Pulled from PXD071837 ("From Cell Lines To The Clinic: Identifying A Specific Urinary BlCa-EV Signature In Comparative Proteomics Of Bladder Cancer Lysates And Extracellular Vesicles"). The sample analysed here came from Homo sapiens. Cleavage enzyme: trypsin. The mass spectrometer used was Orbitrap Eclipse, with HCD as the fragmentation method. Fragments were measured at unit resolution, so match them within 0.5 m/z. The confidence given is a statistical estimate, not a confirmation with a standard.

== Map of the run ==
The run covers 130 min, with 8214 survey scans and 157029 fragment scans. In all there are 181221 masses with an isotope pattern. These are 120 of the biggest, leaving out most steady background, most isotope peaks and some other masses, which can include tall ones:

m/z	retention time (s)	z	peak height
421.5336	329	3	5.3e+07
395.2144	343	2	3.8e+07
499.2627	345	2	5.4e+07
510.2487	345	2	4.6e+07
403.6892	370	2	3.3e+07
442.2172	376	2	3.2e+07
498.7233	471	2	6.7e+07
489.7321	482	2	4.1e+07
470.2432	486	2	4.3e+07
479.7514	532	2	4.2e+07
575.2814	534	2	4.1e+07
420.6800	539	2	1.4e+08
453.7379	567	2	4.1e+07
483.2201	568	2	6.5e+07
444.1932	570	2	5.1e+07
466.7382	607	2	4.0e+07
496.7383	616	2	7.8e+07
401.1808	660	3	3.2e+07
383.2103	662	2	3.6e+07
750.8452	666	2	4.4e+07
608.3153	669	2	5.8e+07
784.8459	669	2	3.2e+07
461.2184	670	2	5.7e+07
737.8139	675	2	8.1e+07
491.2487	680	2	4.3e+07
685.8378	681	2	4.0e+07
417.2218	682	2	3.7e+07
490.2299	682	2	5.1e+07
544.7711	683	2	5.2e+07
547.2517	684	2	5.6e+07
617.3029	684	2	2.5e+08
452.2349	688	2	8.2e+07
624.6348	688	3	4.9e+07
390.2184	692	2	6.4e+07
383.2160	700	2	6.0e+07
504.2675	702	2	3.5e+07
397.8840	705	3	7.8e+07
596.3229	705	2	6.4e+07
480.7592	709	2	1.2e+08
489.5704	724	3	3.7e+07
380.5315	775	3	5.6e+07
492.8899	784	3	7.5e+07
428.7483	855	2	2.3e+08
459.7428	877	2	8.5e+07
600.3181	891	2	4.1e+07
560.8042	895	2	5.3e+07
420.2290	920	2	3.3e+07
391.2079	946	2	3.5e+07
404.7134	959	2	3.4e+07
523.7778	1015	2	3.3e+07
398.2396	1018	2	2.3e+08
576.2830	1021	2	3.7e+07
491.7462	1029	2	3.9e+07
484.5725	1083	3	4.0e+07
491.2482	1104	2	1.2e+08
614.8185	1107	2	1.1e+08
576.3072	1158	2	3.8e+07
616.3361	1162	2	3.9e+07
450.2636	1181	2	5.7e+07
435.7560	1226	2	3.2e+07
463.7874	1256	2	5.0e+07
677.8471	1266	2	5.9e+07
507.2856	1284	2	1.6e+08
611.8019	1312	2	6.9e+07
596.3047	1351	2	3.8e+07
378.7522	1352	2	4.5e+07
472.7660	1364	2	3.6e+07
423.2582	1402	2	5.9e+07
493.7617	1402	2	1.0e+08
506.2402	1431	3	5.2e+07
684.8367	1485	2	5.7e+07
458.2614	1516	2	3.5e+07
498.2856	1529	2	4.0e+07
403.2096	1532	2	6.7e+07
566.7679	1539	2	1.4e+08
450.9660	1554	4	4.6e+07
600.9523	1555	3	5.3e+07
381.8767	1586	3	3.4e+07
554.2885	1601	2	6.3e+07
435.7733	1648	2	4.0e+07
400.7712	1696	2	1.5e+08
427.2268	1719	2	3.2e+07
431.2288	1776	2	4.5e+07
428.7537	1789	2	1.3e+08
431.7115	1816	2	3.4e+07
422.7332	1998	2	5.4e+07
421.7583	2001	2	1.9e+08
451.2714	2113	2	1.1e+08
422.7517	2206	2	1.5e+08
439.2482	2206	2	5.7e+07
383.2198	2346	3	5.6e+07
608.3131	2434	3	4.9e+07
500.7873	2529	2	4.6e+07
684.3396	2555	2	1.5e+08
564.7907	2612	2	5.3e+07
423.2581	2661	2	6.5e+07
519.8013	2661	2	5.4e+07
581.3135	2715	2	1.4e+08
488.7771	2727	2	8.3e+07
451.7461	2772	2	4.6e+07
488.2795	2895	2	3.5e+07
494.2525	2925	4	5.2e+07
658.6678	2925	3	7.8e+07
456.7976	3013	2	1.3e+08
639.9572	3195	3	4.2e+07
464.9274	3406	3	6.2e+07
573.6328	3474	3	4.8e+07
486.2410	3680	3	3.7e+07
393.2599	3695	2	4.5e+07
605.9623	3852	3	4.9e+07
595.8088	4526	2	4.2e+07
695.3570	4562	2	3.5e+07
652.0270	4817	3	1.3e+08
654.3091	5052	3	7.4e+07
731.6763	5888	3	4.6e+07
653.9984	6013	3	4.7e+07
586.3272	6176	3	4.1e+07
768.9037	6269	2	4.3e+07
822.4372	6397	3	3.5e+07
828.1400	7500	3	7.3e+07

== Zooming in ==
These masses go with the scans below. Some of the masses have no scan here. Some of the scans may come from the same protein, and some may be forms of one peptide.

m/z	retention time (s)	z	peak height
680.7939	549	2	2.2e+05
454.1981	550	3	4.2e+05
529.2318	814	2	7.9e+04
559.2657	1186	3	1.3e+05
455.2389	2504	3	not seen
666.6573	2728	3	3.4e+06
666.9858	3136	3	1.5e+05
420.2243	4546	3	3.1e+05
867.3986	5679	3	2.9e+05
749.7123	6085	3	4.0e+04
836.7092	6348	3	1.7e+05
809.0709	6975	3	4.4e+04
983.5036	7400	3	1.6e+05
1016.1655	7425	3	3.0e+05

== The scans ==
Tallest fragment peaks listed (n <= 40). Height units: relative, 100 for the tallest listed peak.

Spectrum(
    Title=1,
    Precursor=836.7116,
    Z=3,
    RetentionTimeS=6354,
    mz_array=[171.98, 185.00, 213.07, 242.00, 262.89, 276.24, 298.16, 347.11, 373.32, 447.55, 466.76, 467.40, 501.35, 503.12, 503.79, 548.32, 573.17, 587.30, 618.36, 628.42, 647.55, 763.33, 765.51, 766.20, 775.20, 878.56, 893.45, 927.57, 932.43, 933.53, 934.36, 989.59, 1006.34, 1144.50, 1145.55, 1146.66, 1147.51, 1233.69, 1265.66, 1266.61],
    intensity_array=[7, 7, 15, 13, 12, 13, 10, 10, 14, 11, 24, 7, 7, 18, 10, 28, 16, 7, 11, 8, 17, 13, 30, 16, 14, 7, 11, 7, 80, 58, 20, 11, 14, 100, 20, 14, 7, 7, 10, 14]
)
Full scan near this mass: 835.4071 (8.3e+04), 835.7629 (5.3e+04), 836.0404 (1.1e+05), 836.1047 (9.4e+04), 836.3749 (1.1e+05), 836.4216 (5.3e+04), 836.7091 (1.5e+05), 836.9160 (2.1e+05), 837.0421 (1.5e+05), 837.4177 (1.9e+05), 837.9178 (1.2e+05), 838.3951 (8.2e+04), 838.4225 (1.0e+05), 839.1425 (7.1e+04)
Interpretation: C[Carbamidomethyl]WGVDFQLGSDVPDPGMVNEGTK 99%
Annotated peaks:
548.32 → y5
647.55 → y6
932.43 → y9
466.76 → y9^2+
1144.50 → y11
573.17 → y11^2+
347.11 → b2
503.12 → b4
618.36 → b5
765.51 → b6
893.45 → b7
1006.34 → b8
503.79 → b8^2+
1265.66 → b11
933.53 → y9 isotope
1145.55 → y11 isotope

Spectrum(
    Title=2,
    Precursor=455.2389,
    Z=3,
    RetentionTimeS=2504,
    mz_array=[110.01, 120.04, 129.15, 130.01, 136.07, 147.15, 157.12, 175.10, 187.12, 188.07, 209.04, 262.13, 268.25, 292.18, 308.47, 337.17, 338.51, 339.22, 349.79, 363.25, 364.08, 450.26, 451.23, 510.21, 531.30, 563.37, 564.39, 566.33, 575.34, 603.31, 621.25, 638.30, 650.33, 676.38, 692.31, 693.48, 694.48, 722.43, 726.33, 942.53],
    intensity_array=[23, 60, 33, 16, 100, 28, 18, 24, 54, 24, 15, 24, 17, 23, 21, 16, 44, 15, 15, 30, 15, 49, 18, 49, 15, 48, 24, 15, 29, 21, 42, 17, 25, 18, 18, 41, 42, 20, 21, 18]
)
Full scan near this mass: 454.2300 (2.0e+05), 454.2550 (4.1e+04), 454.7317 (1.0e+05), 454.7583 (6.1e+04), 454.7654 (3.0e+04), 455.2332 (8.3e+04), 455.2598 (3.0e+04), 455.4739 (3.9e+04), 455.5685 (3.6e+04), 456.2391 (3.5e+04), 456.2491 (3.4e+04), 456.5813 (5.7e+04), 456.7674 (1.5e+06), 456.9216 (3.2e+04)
Interpretation: LAHQIYQFTDK 99%
Annotated peaks:
147.15 → y1
262.13 → y2
363.25 → y3
510.21 → y4
638.30 → y5
450.26 → b4
563.37 → b5
726.33 → b6
129.15 → y1-H2O
157.12 → a2
110.01 → H immonium
120.04 → F immonium
136.07 → Y immonium
451.23 → b4 isotope

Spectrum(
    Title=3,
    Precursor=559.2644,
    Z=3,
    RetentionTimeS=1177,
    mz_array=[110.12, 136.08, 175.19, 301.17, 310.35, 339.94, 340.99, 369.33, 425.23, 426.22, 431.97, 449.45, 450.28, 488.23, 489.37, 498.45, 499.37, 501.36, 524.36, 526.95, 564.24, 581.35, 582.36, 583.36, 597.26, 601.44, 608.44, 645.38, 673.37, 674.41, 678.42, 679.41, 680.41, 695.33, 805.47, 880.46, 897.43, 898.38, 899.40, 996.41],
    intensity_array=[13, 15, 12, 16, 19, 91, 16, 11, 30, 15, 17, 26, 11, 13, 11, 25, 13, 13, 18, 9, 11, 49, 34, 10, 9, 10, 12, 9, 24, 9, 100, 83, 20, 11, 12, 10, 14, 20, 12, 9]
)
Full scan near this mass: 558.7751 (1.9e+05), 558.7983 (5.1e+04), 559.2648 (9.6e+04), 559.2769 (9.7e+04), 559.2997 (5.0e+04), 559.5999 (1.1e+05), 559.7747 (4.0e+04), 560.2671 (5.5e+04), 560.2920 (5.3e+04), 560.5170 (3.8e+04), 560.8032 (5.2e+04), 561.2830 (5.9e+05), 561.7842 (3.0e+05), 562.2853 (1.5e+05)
Interpretation: GFGGTAGMAFVGTVC[Carbamidomethyl]SR selected as M+1 65%
Annotated peaks:
175.19 → y1
564.24 → y10^2+
678.42 → y13^2+
897.43 → b10
449.45 → b10^2+
301.17 → b4-H2O
339.94 → b8^2+ or y6^2+
996.41 → b11 or y9

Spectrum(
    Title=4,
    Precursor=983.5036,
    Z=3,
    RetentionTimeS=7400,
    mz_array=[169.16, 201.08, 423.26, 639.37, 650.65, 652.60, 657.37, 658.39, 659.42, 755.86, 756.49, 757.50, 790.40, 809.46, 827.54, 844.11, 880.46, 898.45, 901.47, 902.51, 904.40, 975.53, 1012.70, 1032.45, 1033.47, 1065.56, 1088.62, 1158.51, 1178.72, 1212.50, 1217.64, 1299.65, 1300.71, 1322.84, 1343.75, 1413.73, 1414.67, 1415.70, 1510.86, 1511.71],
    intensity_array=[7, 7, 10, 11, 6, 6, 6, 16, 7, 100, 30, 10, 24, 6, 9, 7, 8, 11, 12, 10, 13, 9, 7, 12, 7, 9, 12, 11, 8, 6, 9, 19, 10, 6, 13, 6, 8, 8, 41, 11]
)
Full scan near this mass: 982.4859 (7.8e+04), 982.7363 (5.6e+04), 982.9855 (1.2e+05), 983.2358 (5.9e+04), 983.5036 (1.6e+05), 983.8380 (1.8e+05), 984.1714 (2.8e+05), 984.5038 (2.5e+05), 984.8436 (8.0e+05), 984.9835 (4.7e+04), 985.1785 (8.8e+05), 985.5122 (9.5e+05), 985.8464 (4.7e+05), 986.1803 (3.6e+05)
Interpretation: SLSVHPLSMLLSGIVDPAVMGGFSNYEK 90%
Annotated peaks:
901.47 → y8
1032.45 → y9
1299.65 → y12
1414.67 → y13
201.08 → b2
1065.56 → b10
1178.72 → b11
1322.84 → b13
1033.47 → y9 isotope
1300.71 → y12 isotope
1415.70 → y13 isotope

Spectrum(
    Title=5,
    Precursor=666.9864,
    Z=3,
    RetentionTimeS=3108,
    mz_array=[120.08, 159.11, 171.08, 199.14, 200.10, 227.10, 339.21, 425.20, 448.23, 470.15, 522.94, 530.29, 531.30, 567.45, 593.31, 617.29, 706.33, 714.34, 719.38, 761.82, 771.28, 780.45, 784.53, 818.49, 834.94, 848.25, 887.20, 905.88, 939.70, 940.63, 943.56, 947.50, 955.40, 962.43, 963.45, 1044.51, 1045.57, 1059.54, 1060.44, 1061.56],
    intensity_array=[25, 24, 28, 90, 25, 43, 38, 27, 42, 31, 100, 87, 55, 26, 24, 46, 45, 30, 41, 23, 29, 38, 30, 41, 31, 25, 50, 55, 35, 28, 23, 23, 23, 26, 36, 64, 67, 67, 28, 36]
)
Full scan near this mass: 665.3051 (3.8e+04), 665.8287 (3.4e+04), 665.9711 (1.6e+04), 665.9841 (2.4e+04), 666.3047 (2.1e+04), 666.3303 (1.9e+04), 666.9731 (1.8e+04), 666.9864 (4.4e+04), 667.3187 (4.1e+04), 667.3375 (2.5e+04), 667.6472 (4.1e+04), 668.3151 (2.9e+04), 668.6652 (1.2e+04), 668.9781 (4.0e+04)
Interpretation: ILVN[Deamidated]HQSFPNEENDVDK 50%; or ILVNHQ[Deamidated]SFPNEENDVDK 30%; or ILVNHQSFPN[Deamidated]EENDVDK 5%
Annotated peaks (first sequence):
719.38 → y6
848.25 → y7
962.43 → y8
1059.54 → y9
530.29 → y9^2+
887.20 → y15^2+
943.56 → y16^2+
227.10 → b2
706.33 → b6
567.45 → b10-H2O^2+
199.14 → a2
771.28 → y13-NH3^2+ or y13-H2O^2+
120.08 → F immonium
1060.44 → y9 isotope

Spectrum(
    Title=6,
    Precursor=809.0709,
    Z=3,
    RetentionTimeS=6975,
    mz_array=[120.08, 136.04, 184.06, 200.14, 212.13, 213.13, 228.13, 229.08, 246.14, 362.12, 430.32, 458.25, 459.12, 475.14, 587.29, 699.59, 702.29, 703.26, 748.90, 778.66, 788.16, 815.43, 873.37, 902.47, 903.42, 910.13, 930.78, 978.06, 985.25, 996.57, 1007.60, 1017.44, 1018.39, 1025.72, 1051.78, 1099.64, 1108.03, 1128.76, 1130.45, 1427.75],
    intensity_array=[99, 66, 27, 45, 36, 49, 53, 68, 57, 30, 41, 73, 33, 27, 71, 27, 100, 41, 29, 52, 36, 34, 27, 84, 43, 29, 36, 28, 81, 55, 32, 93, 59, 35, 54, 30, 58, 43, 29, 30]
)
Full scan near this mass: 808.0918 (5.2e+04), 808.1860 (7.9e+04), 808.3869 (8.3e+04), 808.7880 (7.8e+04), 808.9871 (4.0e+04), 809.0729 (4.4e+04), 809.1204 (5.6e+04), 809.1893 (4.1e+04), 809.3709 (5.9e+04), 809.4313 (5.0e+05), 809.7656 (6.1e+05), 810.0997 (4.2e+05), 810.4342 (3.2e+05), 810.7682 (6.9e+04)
Interpretation: NLNDPDFNPVQEMIHLPIYR 60%
Annotated peaks:
699.59 → y11^2+
985.25 → y16^2+
1099.64 → y18^2+
228.13 → b2
200.14 → a2
748.90 → y12^2+ or b13-H2O^2+
120.08 → F immonium
136.04 → Y immonium

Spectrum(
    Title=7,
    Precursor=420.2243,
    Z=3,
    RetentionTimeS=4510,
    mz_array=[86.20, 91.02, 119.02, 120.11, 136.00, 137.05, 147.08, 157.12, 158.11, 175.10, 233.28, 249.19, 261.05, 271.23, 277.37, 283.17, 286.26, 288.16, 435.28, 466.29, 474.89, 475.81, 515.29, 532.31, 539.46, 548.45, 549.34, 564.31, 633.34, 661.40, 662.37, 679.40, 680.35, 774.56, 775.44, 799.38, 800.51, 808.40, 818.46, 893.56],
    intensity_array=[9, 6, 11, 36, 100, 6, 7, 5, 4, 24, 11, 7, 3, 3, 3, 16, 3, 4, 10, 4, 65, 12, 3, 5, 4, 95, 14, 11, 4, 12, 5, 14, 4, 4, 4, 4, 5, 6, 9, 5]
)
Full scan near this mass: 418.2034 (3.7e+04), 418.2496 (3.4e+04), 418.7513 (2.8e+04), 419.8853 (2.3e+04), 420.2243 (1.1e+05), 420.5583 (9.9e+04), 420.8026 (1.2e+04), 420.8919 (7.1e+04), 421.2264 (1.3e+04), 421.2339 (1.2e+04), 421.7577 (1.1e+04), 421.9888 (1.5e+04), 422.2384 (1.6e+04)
Interpretation: YFIRDEFLR 90%
Annotated peaks:
175.10 → y1
288.16 → y2
435.28 → y3
564.31 → y4
679.40 → y5
474.89 → y7^2+
548.45 → y8^2+
157.12 → y1-H2O
271.23 → y2-NH3
661.40 → y5-H2O
818.46 → y6-NH3
539.46 → y8-H2O^2+
86.20 → L/I immonium
120.11 → F immonium
136.00 → Y immonium
680.35 → y5 isotope

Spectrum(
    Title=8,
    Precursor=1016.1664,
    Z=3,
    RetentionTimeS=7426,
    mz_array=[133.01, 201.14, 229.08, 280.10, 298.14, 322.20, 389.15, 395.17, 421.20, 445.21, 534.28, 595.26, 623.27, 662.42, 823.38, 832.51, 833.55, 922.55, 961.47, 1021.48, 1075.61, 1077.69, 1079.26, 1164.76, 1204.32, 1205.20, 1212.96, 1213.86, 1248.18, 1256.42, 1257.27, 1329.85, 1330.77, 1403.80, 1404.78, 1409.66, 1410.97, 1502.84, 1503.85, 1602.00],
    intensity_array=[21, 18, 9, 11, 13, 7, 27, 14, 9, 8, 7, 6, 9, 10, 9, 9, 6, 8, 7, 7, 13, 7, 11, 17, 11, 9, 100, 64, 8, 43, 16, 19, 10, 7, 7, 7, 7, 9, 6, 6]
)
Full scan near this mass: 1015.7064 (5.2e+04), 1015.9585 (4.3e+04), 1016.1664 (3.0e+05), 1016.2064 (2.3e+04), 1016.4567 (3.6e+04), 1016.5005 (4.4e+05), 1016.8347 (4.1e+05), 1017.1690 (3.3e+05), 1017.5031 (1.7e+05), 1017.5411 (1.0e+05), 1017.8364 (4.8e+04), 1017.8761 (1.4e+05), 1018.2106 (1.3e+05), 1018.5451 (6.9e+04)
Interpretation: DLC[Carbamidomethyl]FSPGLMEASHVVNDVNEAVQLVFR 99%
Annotated peaks:
322.20 → y2
421.20 → y3
534.28 → y4
662.42 → y5
832.51 → y7
961.47 → y8
1075.61 → y9
1403.80 → y12
1502.84 → y13
1602.00 → y14
1079.26 → y19^2+
1212.96 → y22^2+
1256.42 → y23^2+
1329.85 → y24^2+
1409.66 → y25^2+
229.08 → b2
389.15 → b3
623.27 → b5
1021.48 → b9
1248.18 → b23-H2O^2+
201.14 → a2
595.26 → a5
833.55 → y7 isotope
1404.78 → y12 isotope
1503.85 → y13 isotope

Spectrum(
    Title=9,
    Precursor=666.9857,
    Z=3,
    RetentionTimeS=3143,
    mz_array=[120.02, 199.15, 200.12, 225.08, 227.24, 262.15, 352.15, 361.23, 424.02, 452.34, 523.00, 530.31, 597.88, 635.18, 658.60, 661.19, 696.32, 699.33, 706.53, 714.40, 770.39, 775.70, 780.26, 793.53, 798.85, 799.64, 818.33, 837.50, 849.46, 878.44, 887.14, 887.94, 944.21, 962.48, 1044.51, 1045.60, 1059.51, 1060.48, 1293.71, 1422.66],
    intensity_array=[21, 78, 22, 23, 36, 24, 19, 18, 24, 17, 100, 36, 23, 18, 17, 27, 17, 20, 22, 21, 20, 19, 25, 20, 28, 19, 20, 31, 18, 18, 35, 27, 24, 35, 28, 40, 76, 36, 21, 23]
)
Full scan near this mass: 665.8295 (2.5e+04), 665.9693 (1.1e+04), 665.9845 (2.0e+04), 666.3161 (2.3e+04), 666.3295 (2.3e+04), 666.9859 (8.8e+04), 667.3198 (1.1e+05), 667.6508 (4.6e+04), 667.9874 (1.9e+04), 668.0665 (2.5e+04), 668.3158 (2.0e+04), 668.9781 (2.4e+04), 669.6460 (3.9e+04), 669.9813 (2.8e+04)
Interpretation: ILVN[Deamidated]HQSFPNEENDVDK 60%; or ILVNHQ[Deamidated]SFPNEENDVDK 35%
Annotated peaks (first sequence):
262.15 → y2
361.23 → y3
962.48 → y8
1059.51 → y9
530.31 → y9^2+
1293.71 → y11
780.26 → y13^2+
837.50 → y14^2+
887.14 → y15^2+
227.24 → b2
706.53 → b6
793.53 → b7
696.32 → b12-H2O^2+
199.15 → a2
661.19 → p-H2O^3+
120.02 → F immonium
1060.48 → y9 isotope

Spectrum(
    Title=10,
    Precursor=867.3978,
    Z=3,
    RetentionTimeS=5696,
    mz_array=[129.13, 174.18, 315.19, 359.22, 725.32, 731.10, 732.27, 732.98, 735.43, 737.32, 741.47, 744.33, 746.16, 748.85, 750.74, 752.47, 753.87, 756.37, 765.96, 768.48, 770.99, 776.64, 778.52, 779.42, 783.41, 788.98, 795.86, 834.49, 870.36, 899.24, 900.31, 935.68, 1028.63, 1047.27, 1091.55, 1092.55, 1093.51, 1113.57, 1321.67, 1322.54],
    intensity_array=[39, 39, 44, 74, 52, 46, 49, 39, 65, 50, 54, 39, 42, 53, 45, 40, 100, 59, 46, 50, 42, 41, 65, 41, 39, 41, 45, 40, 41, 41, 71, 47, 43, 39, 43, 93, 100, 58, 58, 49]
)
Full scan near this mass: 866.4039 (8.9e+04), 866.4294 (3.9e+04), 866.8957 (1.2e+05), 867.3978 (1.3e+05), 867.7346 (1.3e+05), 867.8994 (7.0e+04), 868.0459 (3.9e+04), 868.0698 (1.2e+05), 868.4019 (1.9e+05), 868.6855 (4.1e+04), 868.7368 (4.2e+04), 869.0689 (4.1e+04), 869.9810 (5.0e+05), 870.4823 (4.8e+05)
Interpretation: KENSSSSSTPLSNGPLNGDVDYFGQ 60%
Annotated peaks:
900.31 → y8
737.32 → b15^2+
129.13 → y1-H2O

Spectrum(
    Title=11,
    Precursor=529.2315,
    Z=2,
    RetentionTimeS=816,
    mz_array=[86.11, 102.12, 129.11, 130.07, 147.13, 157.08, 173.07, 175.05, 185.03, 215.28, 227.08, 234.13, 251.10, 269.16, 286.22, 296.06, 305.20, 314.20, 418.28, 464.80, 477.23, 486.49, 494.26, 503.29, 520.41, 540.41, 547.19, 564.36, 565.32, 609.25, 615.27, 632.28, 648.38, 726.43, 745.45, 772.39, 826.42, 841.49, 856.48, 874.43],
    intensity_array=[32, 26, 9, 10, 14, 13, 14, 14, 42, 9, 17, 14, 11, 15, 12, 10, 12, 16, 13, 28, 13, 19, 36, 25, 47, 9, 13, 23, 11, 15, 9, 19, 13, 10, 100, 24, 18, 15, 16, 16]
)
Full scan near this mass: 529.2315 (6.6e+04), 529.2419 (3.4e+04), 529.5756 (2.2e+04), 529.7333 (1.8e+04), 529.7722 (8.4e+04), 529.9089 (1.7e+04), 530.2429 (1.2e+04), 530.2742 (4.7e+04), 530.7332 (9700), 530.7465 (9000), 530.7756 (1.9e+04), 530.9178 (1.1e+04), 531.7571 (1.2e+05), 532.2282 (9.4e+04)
Interpretation: ERYDMMGR 99%
Annotated peaks:
175.05 → y1
494.26 → y4
609.25 → y5
305.20 → y5^2+
772.39 → y6
464.80 → y7^2+
286.22 → b2
564.36 → b4
826.42 → b6
157.08 → y1-H2O
477.23 → y4-NH3
269.16 → b2-NH3
547.19 → b4-NH3
102.12 → a1
520.41 → p-H2O^2+
565.32 → b4 isotope

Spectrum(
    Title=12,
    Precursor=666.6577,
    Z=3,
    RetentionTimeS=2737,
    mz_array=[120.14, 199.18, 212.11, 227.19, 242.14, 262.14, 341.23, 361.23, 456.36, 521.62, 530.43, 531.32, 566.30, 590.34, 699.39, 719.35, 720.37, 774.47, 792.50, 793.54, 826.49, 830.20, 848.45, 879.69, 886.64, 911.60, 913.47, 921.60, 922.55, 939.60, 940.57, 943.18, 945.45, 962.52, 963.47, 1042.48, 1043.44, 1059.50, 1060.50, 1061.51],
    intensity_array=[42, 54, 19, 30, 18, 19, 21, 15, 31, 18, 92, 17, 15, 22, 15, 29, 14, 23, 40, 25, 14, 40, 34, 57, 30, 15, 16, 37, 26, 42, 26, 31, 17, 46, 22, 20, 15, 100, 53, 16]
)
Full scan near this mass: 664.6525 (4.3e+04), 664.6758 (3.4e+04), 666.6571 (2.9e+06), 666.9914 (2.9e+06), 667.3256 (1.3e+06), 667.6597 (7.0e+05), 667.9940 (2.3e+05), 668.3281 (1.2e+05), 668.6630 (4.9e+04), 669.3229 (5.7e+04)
Interpretation: ILVNHQSFPNEENDVDK 99%
Annotated peaks:
262.14 → y2
361.23 → y3
590.34 → y5
719.35 → y6
848.45 → y7
962.52 → y8
1059.50 → y9
530.43 → y9^2+
886.64 → y15^2+
943.18 → y16^2+
227.19 → b2
792.50 → b7
939.60 → b8
945.45 → y8-NH3
1042.48 → y9-NH3
774.47 → b7-H2O
921.60 → b8-H2O
199.18 → a2
120.14 → F immonium
720.37 → y6 isotope
793.54 → b7 isotope
922.55 → b8-H2O isotope
940.57 → b8 isotope
963.47 → y8 isotope
1043.44 → y9-NH3 isotope
1060.50 → y9 isotope

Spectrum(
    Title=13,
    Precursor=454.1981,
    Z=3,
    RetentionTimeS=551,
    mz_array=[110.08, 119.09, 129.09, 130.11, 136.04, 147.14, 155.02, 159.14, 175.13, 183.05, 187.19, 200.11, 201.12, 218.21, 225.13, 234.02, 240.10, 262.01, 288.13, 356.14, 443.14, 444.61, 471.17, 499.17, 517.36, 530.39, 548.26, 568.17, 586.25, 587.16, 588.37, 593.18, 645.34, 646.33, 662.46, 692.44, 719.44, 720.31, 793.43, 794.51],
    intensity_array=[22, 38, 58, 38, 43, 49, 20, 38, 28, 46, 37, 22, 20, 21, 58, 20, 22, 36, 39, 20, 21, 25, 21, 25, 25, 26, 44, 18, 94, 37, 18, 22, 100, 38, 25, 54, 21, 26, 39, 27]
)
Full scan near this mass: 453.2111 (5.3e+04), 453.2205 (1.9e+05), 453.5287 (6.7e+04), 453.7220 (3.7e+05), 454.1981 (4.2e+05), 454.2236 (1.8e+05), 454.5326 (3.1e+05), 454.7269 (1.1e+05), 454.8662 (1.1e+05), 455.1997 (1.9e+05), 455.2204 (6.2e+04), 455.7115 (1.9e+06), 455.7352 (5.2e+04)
Interpretation: SHMDDLNSENAK 99%
Annotated peaks:
147.14 → y1
218.21 → y2
548.26 → y5
662.46 → y6
225.13 → b2
356.14 → b3
471.17 → b4
586.25 → b5
129.09 → y1-H2O
200.11 → y2-H2O
568.17 → b5-H2O
110.08 → H immonium
587.16 → b5 isotope

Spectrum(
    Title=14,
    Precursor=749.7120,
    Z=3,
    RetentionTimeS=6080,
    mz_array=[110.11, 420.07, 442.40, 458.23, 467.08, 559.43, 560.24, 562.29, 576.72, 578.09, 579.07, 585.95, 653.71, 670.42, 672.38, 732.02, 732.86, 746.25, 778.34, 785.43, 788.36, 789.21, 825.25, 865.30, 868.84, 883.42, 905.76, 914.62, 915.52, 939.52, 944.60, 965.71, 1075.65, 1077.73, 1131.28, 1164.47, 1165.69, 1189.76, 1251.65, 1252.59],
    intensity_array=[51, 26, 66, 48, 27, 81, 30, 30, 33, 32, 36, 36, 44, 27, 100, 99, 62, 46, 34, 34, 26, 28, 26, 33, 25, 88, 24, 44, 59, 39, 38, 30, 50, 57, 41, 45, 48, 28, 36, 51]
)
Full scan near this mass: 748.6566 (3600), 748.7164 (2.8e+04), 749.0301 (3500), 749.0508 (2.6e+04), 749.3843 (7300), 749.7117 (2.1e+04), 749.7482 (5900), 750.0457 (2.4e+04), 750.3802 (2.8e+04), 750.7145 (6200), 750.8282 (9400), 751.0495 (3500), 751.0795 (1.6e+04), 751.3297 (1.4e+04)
Interpretation: PGFQQTSHLSSYEIITPWR 99%
Annotated peaks:
458.23 → y3
559.43 → y4
672.38 → y5
785.43 → y6
914.62 → y7
1077.73 → y8
1164.47 → y9
1251.65 → y10
1075.65 → y18^2+
746.25 → b7
883.42 → b8
442.40 → b8^2+
585.95 → b11^2+
732.02 → b13^2+
788.36 → b14^2+
110.11 → H immonium
560.24 → y4 isotope

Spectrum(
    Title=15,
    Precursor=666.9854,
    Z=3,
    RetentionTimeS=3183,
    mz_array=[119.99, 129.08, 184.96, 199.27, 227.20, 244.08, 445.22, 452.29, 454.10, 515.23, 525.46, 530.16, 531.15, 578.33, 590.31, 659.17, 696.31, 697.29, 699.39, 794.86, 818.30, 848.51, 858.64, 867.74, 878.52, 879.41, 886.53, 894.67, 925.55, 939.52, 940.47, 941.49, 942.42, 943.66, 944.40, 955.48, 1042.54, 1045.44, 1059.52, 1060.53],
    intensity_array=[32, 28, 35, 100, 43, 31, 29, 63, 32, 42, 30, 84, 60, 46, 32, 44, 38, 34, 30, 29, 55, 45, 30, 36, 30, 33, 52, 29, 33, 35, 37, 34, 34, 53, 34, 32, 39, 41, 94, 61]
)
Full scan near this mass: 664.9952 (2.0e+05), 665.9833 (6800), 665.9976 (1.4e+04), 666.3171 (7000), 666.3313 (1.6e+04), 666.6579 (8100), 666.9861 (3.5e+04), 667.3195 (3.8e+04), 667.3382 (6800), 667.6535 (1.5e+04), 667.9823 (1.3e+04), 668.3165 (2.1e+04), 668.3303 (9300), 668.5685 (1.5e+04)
Compared with scan 12, the neutral mass is about 0.98 Da heavier. Recurring here: scan 12's b2, y5, y7, y9, y9^2+ and y16^2+.
Interpretation: ILVN[Deamidated]HQSFPNEENDVDK 80%
Annotated peaks:
590.31 → y5
848.51 → y7
1059.52 → y9
530.16 → y9^2+
943.66 → y16^2+
227.20 → b2
578.33 → b5
940.47 → b8
129.08 → y1-H2O
199.27 → a2
119.99 → F immonium
1060.53 → y9 isotope

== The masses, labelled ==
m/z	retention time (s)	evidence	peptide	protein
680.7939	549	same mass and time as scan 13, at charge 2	SHMDDLNSENAK	GOLGB1
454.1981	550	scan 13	SHMDDLNSENAK	GOLGB1
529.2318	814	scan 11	ERYDMMGR	ADAM9
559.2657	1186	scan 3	GFGGTAGMAFVGTVC[Carbamidomethyl]SR selected as M+1 (uncertain)	ADAM9, if the peptide is right
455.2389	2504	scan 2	LAHQIYQFTDK	ADM
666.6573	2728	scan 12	ILVNHQSFPNEENDVDK	RAB32
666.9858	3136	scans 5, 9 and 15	ILVN[Deamidated]HQSFPNEENDVDK (uncertain)	RAB32, if the peptide is right
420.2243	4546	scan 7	YFIRDEFLR	-
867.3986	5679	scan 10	KENSSSSSTPLSNGPLNGDVDYFGQ (uncertain)	DAB2, if the peptide is right
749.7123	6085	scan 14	PGFQQTSHLSSYEIITPWR	ADAM9
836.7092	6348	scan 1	C[Carbamidomethyl]WGVDFQLGSDVPDPGMVNEGTK	ADAM9
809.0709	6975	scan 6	NLNDPDFNPVQEMIHLPIYR (uncertain)	MARCHF6, if the peptide is right
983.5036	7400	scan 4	SLSVHPLSMLLSGIVDPAVMGGFSNYEK	DOCK5
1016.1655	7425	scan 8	DLC[Carbamidomethyl]FSPGLMEASHVVNDVNEAVQLVFR	HDHD5

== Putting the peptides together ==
- Scans 1, 11 and 14: 3 peptides of Disintegrin and metalloproteinase domain-containing protein 9 (ADAM9, Q13443). These scans cover residues 32-50, 223-230 and 600-622 of its 819 residues. Scan 3 may belong here too.